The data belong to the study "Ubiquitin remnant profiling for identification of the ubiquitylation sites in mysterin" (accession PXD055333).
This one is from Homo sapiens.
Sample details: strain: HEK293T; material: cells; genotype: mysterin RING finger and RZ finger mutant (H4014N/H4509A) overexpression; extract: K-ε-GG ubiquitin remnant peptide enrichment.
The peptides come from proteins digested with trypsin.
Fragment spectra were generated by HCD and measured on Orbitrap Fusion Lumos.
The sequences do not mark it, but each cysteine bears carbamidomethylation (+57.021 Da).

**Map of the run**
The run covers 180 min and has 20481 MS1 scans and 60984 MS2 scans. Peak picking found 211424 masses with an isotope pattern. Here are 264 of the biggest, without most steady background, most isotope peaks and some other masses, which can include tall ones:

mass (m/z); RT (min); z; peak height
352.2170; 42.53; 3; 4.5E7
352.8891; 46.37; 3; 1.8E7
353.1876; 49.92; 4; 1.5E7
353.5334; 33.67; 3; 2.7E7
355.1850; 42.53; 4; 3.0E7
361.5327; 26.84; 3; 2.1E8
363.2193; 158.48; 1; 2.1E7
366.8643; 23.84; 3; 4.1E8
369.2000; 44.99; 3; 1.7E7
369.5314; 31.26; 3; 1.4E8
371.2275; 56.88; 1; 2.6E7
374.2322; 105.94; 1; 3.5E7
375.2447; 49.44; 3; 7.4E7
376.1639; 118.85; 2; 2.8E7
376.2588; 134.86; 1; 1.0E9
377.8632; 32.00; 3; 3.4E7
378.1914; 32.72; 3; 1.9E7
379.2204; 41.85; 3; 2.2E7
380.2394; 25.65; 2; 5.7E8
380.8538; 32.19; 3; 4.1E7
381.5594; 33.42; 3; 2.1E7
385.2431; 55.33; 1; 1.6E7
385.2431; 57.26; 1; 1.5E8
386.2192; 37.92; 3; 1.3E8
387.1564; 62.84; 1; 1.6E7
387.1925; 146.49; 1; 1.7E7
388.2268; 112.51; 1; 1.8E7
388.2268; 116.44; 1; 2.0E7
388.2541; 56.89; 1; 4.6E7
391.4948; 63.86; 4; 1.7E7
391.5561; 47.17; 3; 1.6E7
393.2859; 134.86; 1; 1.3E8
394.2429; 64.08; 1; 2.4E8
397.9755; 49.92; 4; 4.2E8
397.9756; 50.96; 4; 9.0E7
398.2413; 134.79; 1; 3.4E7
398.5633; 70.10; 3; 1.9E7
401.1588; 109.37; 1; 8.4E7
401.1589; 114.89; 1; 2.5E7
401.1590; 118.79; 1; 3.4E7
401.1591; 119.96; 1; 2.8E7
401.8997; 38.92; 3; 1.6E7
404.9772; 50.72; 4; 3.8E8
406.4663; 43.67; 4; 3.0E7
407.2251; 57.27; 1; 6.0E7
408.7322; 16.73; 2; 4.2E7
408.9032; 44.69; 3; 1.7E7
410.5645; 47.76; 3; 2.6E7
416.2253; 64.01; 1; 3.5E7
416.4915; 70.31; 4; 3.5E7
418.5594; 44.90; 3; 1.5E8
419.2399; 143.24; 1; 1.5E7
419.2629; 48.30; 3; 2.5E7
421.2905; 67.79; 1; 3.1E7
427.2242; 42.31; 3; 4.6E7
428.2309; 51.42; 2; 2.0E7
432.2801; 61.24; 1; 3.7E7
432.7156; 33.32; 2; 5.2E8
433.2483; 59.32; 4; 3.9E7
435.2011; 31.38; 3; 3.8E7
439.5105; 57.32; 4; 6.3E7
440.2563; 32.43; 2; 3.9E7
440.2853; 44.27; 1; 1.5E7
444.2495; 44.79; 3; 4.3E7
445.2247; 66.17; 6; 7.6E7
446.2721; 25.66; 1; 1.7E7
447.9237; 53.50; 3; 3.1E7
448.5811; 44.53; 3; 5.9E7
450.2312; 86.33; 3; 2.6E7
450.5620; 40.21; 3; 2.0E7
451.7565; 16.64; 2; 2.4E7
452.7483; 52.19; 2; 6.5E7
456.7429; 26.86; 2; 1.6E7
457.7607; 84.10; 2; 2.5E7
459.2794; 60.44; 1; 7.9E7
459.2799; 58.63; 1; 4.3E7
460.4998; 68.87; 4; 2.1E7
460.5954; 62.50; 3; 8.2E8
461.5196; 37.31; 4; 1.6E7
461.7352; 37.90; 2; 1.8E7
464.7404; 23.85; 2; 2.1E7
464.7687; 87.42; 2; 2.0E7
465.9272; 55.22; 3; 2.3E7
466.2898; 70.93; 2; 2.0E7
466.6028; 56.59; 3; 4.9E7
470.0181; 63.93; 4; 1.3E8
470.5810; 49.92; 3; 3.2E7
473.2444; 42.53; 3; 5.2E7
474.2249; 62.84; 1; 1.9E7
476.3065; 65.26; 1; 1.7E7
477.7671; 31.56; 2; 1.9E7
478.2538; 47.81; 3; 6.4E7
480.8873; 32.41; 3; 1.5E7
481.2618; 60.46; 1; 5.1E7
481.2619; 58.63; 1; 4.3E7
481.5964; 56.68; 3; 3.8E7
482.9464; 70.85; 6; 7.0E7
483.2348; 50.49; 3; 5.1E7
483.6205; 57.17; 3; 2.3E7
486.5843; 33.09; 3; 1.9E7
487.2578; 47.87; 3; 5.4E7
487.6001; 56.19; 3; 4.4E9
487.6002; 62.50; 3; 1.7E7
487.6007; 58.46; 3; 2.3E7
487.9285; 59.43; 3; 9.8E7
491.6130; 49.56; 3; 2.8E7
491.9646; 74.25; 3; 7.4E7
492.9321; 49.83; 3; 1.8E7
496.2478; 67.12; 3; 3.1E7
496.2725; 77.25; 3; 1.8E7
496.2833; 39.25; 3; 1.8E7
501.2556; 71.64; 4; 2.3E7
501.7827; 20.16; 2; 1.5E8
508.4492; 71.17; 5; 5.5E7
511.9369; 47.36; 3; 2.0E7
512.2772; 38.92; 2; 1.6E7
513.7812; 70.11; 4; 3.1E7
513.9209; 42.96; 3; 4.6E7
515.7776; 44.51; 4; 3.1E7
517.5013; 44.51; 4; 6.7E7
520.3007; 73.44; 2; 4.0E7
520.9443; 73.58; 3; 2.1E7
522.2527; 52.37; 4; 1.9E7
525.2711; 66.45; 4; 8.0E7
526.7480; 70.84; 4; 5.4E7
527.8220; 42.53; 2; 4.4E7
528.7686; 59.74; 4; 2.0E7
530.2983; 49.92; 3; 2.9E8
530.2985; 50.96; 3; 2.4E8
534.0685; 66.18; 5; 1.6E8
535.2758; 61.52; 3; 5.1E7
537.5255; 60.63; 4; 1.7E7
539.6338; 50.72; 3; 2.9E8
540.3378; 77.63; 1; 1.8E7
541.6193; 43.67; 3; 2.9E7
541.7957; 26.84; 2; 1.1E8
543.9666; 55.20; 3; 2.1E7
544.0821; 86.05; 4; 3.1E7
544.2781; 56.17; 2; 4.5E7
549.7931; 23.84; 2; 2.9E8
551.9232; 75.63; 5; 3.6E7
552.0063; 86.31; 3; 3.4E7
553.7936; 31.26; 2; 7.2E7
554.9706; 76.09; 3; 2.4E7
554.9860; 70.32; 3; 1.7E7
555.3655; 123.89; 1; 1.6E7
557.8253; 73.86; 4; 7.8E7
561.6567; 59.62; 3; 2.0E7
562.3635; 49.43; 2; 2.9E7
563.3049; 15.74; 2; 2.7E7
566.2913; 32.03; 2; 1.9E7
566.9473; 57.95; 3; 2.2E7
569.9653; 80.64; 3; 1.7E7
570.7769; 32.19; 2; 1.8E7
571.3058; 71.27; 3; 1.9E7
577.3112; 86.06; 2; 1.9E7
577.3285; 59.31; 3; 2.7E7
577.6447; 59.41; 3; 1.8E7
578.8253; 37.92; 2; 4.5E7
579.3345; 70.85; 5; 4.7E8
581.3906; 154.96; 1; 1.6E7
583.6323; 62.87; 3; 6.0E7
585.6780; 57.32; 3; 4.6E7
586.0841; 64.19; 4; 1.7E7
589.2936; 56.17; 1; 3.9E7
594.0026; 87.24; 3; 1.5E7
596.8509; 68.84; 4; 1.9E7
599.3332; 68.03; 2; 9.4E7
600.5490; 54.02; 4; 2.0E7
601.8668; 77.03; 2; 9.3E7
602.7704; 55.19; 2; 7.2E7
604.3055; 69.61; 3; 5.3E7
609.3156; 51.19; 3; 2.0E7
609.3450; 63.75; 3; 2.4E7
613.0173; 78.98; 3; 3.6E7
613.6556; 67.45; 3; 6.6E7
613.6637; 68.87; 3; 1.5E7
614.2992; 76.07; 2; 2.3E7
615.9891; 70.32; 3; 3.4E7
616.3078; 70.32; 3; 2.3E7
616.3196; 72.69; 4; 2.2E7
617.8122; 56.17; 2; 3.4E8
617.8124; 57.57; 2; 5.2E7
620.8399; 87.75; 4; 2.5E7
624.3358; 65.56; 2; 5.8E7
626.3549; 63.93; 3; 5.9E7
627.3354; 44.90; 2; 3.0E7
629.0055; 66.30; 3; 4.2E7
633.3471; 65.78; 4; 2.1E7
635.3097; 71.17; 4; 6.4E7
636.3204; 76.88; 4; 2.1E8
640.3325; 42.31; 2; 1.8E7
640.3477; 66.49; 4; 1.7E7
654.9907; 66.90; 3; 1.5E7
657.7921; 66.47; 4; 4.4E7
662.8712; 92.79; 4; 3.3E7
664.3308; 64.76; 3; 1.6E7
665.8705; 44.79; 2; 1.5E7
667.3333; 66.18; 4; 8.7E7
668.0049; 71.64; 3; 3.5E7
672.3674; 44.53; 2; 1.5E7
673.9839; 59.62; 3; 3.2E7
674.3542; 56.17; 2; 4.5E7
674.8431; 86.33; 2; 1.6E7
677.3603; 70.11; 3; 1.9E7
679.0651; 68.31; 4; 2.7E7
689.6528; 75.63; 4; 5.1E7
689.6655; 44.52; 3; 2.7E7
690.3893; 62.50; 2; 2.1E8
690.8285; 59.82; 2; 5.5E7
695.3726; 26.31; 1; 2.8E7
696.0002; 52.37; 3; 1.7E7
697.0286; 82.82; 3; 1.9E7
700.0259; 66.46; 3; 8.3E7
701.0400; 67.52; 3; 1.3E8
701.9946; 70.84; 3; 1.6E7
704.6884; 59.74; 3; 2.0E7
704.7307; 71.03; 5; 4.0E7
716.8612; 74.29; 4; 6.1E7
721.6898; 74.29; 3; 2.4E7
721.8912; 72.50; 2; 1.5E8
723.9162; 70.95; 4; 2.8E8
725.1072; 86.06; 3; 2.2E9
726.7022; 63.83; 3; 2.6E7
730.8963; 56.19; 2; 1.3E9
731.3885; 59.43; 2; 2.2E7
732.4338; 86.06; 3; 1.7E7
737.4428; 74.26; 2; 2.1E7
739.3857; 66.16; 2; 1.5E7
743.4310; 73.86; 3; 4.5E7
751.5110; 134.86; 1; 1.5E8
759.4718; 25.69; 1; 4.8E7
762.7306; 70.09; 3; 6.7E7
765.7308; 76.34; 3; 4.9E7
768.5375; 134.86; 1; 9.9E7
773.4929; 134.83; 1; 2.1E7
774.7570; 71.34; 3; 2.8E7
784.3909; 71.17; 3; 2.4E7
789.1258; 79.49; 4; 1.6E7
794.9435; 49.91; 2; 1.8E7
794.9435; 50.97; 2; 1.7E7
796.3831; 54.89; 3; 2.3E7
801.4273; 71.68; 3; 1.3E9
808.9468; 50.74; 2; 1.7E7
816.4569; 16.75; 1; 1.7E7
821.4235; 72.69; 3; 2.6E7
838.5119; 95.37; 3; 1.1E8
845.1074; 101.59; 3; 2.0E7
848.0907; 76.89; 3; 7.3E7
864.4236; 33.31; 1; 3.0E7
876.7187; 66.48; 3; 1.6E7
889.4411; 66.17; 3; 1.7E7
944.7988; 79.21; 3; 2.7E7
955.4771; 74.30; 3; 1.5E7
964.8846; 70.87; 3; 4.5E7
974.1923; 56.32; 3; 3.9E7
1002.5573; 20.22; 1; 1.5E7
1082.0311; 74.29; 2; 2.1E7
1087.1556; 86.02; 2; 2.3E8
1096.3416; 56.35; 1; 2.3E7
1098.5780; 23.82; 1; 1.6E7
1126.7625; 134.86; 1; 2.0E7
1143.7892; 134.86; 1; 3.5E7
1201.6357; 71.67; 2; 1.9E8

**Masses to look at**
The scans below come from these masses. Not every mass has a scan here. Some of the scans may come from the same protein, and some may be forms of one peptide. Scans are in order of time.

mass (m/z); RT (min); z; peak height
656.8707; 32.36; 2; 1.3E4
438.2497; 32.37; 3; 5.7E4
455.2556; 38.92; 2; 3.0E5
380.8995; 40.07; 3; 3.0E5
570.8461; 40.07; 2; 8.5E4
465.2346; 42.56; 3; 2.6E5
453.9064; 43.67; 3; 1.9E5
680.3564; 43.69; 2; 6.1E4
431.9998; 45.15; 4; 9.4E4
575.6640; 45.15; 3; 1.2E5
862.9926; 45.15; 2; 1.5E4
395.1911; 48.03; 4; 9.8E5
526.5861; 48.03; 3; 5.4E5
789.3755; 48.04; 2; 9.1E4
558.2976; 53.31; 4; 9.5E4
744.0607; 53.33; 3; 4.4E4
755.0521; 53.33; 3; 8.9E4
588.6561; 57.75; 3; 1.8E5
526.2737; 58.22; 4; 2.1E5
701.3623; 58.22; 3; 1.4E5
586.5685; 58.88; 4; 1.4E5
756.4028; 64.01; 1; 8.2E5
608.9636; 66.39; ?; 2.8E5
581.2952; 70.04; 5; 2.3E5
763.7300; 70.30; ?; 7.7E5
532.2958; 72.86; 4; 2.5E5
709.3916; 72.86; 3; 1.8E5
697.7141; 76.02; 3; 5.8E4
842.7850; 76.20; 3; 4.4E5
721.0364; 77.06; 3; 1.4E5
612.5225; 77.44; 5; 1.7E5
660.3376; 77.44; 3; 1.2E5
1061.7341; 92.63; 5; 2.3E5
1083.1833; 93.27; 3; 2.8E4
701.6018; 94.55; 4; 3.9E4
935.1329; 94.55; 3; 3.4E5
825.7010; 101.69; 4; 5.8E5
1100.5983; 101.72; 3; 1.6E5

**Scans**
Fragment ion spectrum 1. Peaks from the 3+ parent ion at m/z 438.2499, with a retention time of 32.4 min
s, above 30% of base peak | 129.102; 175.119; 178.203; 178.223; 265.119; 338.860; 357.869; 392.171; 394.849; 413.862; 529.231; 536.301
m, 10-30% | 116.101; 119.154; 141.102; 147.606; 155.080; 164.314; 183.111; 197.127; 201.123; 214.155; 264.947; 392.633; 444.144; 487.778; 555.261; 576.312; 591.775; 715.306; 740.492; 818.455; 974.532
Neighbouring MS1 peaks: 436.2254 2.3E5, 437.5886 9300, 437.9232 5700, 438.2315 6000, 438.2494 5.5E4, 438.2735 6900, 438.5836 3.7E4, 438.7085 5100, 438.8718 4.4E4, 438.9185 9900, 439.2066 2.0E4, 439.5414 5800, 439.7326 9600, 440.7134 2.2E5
Proposed peptide: QLPGVK(gg)SEGKR 98%
Matched peaks:
- 175.119: y1
- 214.155: a2
- 357.869: y9+++
- 487.778: y8++
- 536.301: y9++
- 576.312: y5
- 818.455: y6
- 974.532: y8

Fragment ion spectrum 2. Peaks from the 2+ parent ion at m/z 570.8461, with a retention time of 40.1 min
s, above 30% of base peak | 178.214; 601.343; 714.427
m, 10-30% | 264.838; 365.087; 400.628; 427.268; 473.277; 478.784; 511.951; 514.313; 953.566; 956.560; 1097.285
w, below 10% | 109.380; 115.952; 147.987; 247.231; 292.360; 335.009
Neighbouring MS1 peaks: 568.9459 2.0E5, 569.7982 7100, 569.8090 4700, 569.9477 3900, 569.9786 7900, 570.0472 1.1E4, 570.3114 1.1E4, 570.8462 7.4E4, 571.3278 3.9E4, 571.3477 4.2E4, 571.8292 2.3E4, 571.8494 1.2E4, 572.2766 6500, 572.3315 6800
Proposed peptide: LAK(gg)LQAQVR 99%
Matched peaks:
- 427.268: b3
- 473.277: y4
- 478.784: y7++
- 514.313: y8++
- 601.343: y5
- 714.427: y6
- 956.560: y7

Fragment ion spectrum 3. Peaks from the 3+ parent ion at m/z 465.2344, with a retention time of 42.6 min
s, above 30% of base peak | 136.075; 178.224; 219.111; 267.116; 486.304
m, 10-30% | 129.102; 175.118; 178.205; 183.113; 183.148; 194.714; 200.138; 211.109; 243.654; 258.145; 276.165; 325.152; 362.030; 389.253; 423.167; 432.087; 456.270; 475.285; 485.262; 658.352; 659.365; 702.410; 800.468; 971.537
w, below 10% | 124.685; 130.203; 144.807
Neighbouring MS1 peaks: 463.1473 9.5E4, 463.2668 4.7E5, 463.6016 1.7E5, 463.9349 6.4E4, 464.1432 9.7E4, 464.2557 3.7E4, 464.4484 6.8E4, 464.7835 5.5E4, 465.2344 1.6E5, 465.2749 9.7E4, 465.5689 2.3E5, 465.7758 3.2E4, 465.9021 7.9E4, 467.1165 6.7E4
Proposed peptide: YMQAK(gg)GDPITR 99%
Matched peaks:
- 136.075: Y immonium
- 175.118: y1
- 243.654: y4++
- 267.116: a2
- 276.165: y2
- 389.253: y3
- 423.167: b3
- 486.304: y4
- 658.352: y6
- 971.537: y8

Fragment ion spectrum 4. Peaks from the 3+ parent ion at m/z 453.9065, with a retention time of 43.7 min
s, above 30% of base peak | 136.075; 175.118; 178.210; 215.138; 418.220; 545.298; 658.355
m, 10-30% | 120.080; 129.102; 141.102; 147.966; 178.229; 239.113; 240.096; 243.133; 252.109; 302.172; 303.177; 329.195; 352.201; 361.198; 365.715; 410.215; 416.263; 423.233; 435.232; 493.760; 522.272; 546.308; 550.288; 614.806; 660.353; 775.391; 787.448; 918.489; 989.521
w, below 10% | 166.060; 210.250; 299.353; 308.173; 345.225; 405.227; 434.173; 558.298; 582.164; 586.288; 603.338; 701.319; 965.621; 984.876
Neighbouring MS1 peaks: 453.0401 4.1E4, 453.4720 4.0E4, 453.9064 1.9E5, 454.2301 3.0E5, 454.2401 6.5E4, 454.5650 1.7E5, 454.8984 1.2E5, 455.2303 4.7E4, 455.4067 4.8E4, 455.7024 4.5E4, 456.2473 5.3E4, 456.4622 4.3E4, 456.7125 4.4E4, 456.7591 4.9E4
Proposed peptide: LEQAMK(gg)EIQR 99%
Matched peaks:
- 175.118: y1
- 215.138: a2
- 243.133: b2
- 303.177: y2
- 416.263: y3
- 545.298: y4
- 550.288: y8-H2O++
- 614.806: y9-H2O++
- 787.448: y5
- 918.489: y6
- 989.521: y7

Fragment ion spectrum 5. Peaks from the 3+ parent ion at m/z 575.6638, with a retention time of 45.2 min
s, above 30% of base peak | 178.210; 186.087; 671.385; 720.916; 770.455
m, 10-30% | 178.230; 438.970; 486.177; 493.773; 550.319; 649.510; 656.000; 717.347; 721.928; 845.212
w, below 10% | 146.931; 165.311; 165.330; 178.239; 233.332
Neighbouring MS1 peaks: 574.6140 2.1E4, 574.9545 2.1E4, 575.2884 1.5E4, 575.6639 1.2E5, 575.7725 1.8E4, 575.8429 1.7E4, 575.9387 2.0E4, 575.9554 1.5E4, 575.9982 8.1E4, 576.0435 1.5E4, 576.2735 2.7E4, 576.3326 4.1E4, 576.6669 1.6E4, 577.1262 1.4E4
Proposed peptide: GQVVK(gg)IIRPSETAGR 90%
Matched peaks:
- 186.087: b2
- 493.773: y9++
- 550.319: y10++
- 671.385: y11++
- 717.347: y7
- 720.916: y12++
- 770.455: y13++

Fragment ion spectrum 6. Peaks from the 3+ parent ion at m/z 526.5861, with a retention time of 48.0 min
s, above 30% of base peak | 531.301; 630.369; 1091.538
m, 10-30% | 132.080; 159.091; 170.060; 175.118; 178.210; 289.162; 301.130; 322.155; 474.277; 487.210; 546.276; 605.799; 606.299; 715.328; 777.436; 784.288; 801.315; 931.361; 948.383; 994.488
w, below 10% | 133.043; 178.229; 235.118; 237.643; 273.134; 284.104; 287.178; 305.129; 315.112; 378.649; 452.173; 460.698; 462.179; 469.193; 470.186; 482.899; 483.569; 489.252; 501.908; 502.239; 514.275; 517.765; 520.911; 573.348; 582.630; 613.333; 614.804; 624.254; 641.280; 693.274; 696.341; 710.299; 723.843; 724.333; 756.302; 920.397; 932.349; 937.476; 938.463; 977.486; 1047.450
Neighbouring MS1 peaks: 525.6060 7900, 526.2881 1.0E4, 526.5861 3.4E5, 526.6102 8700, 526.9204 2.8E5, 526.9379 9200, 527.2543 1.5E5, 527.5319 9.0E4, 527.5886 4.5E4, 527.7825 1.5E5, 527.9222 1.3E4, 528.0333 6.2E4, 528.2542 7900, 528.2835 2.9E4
Proposed peptide: WYHPGCFVK(gg)NR 99%
Matched peaks:
- 133.043: C(cam) immonium
- 159.091: W immonium
- 175.118: y1
- 235.118: internal HP
- 273.134: internal YH-CO
- 289.162: y2
- 301.130: internal YH
- 315.112: internal PGC
- 322.155: a2
- 452.173: internal HPGC
- 462.179: internal PGCF
- 469.193: b3-H2O
- 487.210: b3
- 514.275: y3-NH3
- 520.911: precursor-NH3+++
- 531.301: y3
- 546.276: y8++
- 614.804: y9++
- 630.369: y4
- 641.280: b5
- 696.341: y10++
- 777.436: y5
- 801.315: b6
- 937.476: y6
- 948.383: b7
- 994.488: y7
- 1047.450: b8
- 1091.538: y8

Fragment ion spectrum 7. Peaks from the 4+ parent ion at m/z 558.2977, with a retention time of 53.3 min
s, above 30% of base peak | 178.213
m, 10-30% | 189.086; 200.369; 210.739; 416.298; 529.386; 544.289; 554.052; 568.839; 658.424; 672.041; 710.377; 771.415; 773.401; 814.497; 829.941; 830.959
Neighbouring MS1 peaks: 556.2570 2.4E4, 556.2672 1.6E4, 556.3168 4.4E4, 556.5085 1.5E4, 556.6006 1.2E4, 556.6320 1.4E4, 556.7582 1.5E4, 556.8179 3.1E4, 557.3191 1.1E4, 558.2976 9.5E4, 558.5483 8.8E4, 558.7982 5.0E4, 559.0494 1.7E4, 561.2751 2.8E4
Proposed peptide: TDIK(gg)VVDRDSEEAEIIRK 90%
Matched peaks:
- 189.086: a2
- 416.298: y3
- 529.386: y4
- 658.424: y5
- 672.041: y16+++
- 710.377: y17+++
- 829.941: y14++

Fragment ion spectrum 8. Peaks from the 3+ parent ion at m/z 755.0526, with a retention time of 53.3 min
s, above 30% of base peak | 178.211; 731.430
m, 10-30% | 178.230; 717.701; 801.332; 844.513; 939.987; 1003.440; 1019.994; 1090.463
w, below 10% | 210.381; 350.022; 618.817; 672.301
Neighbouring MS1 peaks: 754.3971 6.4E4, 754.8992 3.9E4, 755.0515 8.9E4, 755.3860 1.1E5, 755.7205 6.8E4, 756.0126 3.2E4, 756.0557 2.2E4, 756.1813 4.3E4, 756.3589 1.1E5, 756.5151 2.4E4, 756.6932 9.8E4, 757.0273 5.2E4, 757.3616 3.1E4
Proposed peptide: EREEQETTSSK(gg)ITELQLK 90%
Matched peaks:
- 672.301: b5
- 731.430: y6
- 801.332: b6
- 844.513: y7
- 1003.440: b8
- 1090.463: b9

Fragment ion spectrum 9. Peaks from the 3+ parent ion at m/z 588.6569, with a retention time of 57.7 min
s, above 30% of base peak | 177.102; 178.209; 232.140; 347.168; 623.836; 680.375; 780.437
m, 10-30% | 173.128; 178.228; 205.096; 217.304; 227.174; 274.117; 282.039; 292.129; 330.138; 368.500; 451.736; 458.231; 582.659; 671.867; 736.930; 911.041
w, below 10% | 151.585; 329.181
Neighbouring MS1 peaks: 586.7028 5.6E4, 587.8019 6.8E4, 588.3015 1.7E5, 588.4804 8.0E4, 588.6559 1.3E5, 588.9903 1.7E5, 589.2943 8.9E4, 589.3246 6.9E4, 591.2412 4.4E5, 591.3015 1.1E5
Proposed peptide: GFSLLATEDKEALKK(gg) 45%; or GFSLLATEDKEALK(gg)K 35%; or GFSLLATEDK(gg)EALKK 10%
Matched peaks (top candidate):
- 177.102: a2
- 205.096: b2
- 227.174: internal LL
- 274.117: b3-H2O
- 292.129: b3
- 329.181: internal KEA
- 582.659: precursor-H2O+++
- 623.836: y10++
- 671.867: y11-NH3++
- 680.375: y11++
- 736.930: y12++
- 780.437: y13++

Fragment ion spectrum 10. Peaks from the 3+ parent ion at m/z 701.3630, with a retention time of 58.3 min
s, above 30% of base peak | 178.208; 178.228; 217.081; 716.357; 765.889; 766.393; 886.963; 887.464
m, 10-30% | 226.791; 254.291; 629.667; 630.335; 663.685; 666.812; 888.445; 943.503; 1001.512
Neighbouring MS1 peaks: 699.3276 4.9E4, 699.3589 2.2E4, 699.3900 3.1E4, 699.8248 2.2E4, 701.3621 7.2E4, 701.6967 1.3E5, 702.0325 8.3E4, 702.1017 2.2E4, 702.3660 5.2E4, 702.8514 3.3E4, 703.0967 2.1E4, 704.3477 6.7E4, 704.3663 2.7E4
Proposed peptide: TDIK(gg)VVDRDSEEAEIIR 90%
Matched peaks:
- 217.081: b2
- 716.357: y12++
- 765.889: y13++
- 766.393: y13++ M+1
- 886.963: y14++
- 887.464: y14++ M+1
- 943.503: y15++

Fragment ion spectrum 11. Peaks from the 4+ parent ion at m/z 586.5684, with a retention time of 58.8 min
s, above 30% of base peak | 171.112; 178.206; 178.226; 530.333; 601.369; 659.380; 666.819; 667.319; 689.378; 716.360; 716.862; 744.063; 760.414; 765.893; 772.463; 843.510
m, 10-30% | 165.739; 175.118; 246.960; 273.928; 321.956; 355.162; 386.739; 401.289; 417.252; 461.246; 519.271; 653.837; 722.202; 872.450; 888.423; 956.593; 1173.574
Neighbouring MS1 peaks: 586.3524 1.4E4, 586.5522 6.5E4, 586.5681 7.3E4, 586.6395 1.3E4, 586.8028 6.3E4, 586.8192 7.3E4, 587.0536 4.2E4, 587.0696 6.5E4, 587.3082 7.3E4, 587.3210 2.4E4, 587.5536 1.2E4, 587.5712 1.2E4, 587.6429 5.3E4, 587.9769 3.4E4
Proposed peptide: LK(gg)TDIKVVDRDSEEAEIIR 65%; or LKTDIK(gg)VVDRDSEEAEIIR 25%
Matched peaks (top candidate):
- 175.118: y1
- 401.289: y3
- 530.333: y4
- 601.369: y5
- 666.819: y11++
- 667.319: y11++ M+1
- 716.360: y12++
- 716.862: y12++ M+1
- 744.063: y18+++
- 765.893: y13++

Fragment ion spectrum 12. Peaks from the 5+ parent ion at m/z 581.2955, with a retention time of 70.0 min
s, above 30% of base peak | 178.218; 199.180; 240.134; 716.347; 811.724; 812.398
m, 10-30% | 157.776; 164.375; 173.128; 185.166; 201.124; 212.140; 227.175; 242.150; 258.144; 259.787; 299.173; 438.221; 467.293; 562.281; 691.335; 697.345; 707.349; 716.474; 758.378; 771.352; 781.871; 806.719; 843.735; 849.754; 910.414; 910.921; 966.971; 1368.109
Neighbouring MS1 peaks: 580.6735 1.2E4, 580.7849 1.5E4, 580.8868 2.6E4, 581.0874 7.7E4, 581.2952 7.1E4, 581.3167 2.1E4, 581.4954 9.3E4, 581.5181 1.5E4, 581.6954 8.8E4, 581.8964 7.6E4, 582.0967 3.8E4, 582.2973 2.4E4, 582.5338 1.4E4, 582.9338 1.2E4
Proposed peptide: VGTVIGSNK(gg)LEQMPSKEDAIEHFMK 90%
Matched peaks:
- 240.134: b3-H2O
- 258.144: b3
- 438.221: y7++
- 562.281: y4
- 691.335: y5
- 707.349: y12-H2O++
- 716.347: y12++
- 781.871: y13++
- 811.724: y20+++
- 910.414: y15++
- 910.921: y15++ M+1
- 966.971: y16++

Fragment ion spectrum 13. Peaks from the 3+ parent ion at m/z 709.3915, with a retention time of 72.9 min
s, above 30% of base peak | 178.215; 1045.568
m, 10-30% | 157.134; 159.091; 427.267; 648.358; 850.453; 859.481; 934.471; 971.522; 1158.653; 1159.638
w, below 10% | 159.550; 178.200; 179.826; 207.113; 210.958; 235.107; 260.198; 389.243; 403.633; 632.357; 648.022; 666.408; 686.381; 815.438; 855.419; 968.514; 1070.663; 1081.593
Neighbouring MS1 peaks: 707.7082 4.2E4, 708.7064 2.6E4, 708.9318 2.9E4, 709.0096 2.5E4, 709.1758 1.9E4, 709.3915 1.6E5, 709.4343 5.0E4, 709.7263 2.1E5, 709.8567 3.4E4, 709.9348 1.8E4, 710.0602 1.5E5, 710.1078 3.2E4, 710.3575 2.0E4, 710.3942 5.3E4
Proposed peptide: ALK(gg)AQNDLIWNIKDELK 99%
Matched peaks:
- 157.134: a2
- 159.091: W immonium
- 260.198: y2
- 389.243: y3
- 427.267: b3
- 632.357: y5
- 850.453: y14++
- 855.419: b7
- 859.481: y7
- 968.514: b8
- 971.522: y15++
- 1045.568: y8
- 1081.593: b9
- 1158.653: y9

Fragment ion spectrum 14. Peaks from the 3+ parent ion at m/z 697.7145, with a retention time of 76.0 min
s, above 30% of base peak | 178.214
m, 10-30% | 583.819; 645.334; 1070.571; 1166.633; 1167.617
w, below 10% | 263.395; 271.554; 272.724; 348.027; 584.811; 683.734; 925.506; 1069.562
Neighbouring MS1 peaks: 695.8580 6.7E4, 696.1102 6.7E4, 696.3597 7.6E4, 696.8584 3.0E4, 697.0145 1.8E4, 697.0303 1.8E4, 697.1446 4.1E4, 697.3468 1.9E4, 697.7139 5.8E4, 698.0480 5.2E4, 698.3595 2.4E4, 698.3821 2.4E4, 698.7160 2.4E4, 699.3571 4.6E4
Proposed peptide: VQDVK(gg)LQPPEVVPMELR 60%
Matched peaks:
- 583.819: y10++
- 645.334: y5
- 925.506: b7
- 1069.562: y9
- 1070.571: y9 M+1
- 1166.633: y10

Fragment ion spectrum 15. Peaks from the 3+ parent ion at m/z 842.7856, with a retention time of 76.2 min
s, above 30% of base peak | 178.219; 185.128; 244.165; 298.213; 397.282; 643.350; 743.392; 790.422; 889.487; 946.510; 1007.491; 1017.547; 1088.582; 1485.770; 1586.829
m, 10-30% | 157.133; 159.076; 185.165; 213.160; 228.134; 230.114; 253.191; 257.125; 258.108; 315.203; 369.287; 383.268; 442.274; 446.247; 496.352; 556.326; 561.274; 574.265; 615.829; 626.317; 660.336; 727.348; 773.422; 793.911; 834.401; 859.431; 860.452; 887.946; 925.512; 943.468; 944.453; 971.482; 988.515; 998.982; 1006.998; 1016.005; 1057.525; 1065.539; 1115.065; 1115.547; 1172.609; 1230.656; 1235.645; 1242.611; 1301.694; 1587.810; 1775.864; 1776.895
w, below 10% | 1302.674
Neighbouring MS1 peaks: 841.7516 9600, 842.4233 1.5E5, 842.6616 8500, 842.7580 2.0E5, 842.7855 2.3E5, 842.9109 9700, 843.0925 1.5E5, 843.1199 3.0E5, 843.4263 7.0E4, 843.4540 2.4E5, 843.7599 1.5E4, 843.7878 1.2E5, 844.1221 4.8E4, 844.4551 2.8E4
Proposed peptide: ALIVVQQGMTPSAK(gg)QSLVDMAPK 99%
Matched peaks:
- 157.133: a2
- 159.076: internal SA
- 185.128: b2
- 185.165: internal IV-CO
- 213.160: internal IV
- 228.134: internal VQ
- 244.165: y2
- 257.125: internal QQ
- 298.213: b3
- 315.203: y3
- 369.287: a4
- 397.282: b4
- 446.247: y4
- 496.352: b5
- 561.274: y5
- 615.829: y10++
- 660.336: y6
- 743.392: y13++
- 773.422: y7
- 793.911: y14++
- 859.431: y15++
- 860.452: y8
- 887.946: y16++
- 925.512: b17-NH3++
- 943.468: y17-NH3++
- 971.482: y9-NH3
- 988.515: y9
- 1006.998: y18-H2O++
- 1007.491: y18-NH3++
- 1016.005: y18++
- 1065.539: y19++
- 1115.065: y20++
- 1230.656: y10
- 1301.694: y11
- 1485.770: y13
- 1586.829: y14

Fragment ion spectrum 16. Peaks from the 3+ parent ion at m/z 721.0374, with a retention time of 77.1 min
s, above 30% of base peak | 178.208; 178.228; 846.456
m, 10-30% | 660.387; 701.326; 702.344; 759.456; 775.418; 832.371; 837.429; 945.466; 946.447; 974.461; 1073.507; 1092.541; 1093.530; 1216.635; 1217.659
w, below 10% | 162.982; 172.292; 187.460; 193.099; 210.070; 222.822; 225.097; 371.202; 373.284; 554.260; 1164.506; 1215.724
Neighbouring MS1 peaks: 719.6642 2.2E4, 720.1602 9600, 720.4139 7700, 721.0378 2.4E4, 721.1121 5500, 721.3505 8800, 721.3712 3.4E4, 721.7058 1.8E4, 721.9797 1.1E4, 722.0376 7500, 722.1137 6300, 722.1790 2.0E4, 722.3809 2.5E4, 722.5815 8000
Proposed peptide: HSTLDFMLGAK(gg)ADGETILK 99%
Matched peaks:
- 225.097: b2
- 371.202: internal GAK(gg)
- 373.284: y3
- 554.260: b5
- 660.387: y6
- 701.326: b6
- 775.418: y7
- 832.371: b7
- 846.456: y8
- 945.466: b8
- 1073.507: b10
- 1216.635: y11

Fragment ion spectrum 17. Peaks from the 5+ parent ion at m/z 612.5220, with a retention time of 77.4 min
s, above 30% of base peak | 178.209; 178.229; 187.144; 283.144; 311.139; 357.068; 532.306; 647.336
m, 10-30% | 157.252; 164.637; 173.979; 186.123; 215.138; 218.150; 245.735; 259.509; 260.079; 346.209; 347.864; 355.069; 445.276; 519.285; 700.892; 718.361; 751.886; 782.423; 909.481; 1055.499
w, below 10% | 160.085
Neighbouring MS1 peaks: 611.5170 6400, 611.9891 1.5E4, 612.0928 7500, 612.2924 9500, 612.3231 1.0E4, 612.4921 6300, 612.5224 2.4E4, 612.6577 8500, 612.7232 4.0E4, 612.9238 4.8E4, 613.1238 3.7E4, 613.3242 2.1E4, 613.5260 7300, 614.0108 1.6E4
Proposed peptide: FYTLIPHDFGMK(gg)KPPLLNNADSVQAK 45%; or FYTLIPHDFGMKK(gg)PPLLNNADSVQAK 45%
Matched peaks (top candidate):
- 218.150: y2
- 283.144: a2
- 311.139: b2
- 346.209: y3
- 445.276: y4
- 532.306: y5
- 647.336: y6
- 718.361: y7

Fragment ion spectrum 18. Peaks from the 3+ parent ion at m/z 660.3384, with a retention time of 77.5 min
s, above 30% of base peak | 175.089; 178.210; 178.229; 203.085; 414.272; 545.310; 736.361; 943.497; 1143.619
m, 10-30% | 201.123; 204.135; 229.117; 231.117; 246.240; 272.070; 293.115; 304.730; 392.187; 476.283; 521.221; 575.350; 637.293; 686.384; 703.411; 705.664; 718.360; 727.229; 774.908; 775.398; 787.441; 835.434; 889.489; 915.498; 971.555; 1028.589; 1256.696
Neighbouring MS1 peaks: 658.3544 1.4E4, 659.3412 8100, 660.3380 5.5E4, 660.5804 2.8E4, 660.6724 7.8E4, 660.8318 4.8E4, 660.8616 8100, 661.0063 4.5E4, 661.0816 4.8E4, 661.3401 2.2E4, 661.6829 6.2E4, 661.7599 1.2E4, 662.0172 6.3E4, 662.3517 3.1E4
Proposed peptide: AMVEYEIDLQK(gg)MPLGK 99%
Matched peaks:
- 175.089: a2
- 201.123: internal VE-CO
- 203.085: b2
- 204.135: y2
- 229.117: internal VE
- 231.117: internal MV
- 293.115: internal EY
- 414.272: y4
- 521.221: internal VEYE
- 545.310: y5
- 774.908: y12++
- 787.441: y6
- 915.498: y7
- 1028.589: y8
- 1143.619: y9
- 1256.696: y10

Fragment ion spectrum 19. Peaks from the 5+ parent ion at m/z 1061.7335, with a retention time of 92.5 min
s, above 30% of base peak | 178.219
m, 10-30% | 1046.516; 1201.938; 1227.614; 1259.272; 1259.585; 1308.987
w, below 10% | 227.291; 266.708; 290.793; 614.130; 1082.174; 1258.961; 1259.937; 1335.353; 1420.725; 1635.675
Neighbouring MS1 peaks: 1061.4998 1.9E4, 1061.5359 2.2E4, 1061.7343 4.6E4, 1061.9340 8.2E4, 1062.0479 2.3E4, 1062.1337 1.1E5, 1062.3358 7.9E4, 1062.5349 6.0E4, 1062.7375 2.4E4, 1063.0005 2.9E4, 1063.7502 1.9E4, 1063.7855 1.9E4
Proposed peptide: no reliable match

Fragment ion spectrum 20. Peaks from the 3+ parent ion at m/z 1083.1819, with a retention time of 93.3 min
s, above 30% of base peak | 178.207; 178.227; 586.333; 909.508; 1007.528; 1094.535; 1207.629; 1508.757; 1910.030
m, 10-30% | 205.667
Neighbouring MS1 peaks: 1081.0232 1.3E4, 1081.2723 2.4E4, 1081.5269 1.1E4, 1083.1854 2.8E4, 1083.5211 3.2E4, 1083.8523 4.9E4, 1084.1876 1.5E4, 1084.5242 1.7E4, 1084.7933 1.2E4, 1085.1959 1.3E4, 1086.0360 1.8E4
Proposed peptide: QDGK(gg)YFTQGNCVNLTEALSLYEEQLGR 60%
Matched peaks:
- 1007.528: y8
- 1094.535: y9
- 1207.629: y10
- 1508.757: y13

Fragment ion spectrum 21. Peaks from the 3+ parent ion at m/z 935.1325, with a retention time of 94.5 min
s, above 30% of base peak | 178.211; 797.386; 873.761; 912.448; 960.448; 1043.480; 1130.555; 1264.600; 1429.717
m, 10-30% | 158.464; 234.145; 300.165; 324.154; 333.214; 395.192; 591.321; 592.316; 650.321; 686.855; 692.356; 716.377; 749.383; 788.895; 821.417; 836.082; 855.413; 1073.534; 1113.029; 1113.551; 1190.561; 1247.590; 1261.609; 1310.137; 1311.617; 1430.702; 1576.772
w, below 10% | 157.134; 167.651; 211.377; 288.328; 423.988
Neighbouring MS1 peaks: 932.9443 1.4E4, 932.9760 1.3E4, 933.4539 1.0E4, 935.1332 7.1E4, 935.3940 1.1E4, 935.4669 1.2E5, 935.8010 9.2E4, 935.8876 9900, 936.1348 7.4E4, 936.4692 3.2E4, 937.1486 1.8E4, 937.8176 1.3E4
Proposed peptide: IAPPEAPVTGYMFGK(gg)GIYFADMVSK 99%
Matched peaks:
- 157.134: a2
- 234.145: y2
- 300.165: internal GK(gg)
- 324.154: internal PPE
- 333.214: y3
- 395.192: internal APPE
- 650.321: y6
- 686.855: y11++
- 788.895: y13++
- 797.386: y7
- 873.761: y23+++
- 960.448: y8
- 1073.534: y9
- 1130.555: y10
- 1261.609: y22++
- 1310.137: y23++
- 1429.717: y12
- 1576.772: y13

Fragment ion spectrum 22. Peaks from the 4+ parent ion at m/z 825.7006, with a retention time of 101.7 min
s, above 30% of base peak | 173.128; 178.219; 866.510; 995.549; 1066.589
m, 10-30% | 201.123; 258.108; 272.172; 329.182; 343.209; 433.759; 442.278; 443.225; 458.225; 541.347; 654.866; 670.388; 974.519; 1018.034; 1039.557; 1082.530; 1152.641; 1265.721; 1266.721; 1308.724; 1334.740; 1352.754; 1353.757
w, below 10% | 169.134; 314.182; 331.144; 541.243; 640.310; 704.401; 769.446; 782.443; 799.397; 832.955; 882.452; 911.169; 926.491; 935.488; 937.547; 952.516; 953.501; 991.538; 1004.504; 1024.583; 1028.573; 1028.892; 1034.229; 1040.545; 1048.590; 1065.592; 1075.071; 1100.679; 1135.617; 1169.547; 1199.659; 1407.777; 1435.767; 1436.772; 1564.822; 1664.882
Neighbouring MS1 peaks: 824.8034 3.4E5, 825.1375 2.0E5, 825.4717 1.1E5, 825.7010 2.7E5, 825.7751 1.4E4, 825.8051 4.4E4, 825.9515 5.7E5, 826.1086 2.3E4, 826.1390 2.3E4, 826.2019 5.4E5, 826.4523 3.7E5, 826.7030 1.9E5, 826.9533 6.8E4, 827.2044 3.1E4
Proposed peptide: SLQELFLAHILSPWGAEVK(gg)AEPVEVVAPR 99%
Matched peaks:
- 173.128: a2
- 201.123: b2
- 258.108: internal QE
- 272.172: y2
- 314.182: internal K(gg)A
- 329.182: b3
- 343.209: y3
- 433.759: y8++
- 442.278: y4
- 443.225: internal K(gg)AE
- 458.225: b4
- 541.243: internal PWGAE
- 541.347: y5
- 640.310: internal PWGAEV
- 654.866: y11++
- 670.388: y6
- 704.401: y12++
- 832.955: y15++
- 866.510: y8
- 953.501: b25+++
- 974.519: y17++
- 995.549: y9
- 1018.034: y18++
- 1039.557: b9
- 1066.589: y10
- 1135.617: b10-NH3
- 1152.641: b10
- 1199.659: y21++
- 1265.721: b11
- 1266.721: b11 M+1
- 1308.724: y11
- 1334.740: b12-H2O
- 1352.754: b12
- 1353.757: b12 M+1
- 1664.882: y15

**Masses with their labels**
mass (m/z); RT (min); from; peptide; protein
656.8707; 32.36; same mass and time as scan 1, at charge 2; QLPGVK(gg)SEGKR; PARP1
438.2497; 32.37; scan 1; QLPGVK(gg)SEGKR; PARP1
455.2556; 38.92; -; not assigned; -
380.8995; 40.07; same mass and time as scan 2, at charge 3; LAK(gg)LQAQVR; BTF3 (or a close relative)
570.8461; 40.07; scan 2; LAK(gg)LQAQVR; BTF3 (or a close relative)
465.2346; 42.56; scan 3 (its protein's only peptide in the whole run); YMQAK(gg)GDPITR; POGK (rests on one peptide)
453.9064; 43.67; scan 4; LEQAMK(gg)EIQR; TPR
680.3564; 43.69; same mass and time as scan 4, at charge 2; LEQAMK(gg)EIQR; TPR
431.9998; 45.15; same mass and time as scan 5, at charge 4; GQVVK(gg)IIRPSETAGR; POLR2E
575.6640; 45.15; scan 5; GQVVK(gg)IIRPSETAGR; POLR2E
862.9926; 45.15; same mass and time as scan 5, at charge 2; GQVVK(gg)IIRPSETAGR; POLR2E
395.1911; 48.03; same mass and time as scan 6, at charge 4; WYHPGCFVK(gg)NR; PARP1
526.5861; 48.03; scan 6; WYHPGCFVK(gg)NR; PARP1
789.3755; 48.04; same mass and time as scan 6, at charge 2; WYHPGCFVK(gg)NR; PARP1
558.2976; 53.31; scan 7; TDIK(gg)VVDRDSEEAEIIRK; PARP1
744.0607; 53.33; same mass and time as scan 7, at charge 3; TDIK(gg)VVDRDSEEAEIIRK; PARP1
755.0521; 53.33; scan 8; EREEQETTSSK(gg)ITELQLK; TPR
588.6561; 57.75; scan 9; GFSLLATEDKEALKK(gg) (site uncertain); PARP1
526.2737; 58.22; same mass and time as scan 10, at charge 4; TDIK(gg)VVDRDSEEAEIIR; PARP1
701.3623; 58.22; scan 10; TDIK(gg)VVDRDSEEAEIIR; PARP1
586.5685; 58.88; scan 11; LK(gg)TDIKVVDRDSEEAEIIR (site uncertain); PARP1
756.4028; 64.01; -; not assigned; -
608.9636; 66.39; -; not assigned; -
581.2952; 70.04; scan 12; VGTVIGSNK(gg)LEQMPSKEDAIEHFMK; PARP1
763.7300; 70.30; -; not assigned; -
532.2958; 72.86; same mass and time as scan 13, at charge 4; ALK(gg)AQNDLIWNIKDELK; PARP1
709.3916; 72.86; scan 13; ALK(gg)AQNDLIWNIKDELK; PARP1
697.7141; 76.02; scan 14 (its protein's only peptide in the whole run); VQDVK(gg)LQPPEVVPMELR (uncertain); TRIM11, if the peptide is right (rests on one peptide)
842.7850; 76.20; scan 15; ALIVVQQGMTPSAK(gg)QSLVDMAPK; POLR2E
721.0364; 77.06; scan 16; HSTLDFMLGAK(gg)ADGETILK; SMS
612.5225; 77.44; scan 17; FYTLIPHDFGMK(gg)KPPLLNNADSVQAK (site uncertain); PARP1
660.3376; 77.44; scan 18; AMVEYEIDLQK(gg)MPLGK; PARP1
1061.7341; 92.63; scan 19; not assigned; -
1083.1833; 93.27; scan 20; QDGK(gg)YFTQGNCVNLTEALSLYEEQLGR (uncertain); SMS, if the peptide is right
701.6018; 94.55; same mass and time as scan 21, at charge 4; IAPPEAPVTGYMFGK(gg)GIYFADMVSK; PARP1
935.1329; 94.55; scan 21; IAPPEAPVTGYMFGK(gg)GIYFADMVSK; PARP1
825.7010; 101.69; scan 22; SLQELFLAHILSPWGAEVK(gg)AEPVEVVAPR; PARP1
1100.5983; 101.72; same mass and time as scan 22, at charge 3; SLQELFLAHILSPWGAEVK(gg)AEPVEVVAPR; PARP1

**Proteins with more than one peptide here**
- Scans 1, 6, 7, 9, 10, 11, 12, 13, 17, 18, 21 and 22: 12 peptides of Poly [ADP-ribose] polymerase 1 (PARP1, P09874). These scans cover residues 157-167, 183-208, 237-253, 468-496, 592-616, 685-700, 736-761, 797-816 and 879-903 of its 1014 residues.
- Scans 4 and 8: 2 peptides of Nucleoprotein TPR (TPR, P12270). These scans cover residues 458-467 and 565-582 of its 2363 residues.
- Scans 5 and 15: 2 peptides of DNA-directed RNA polymerases I, II, and III subunit RPABC1 (POLR2E, P19388). These scans cover residues 102-124 and 188-202 of its 210 residues.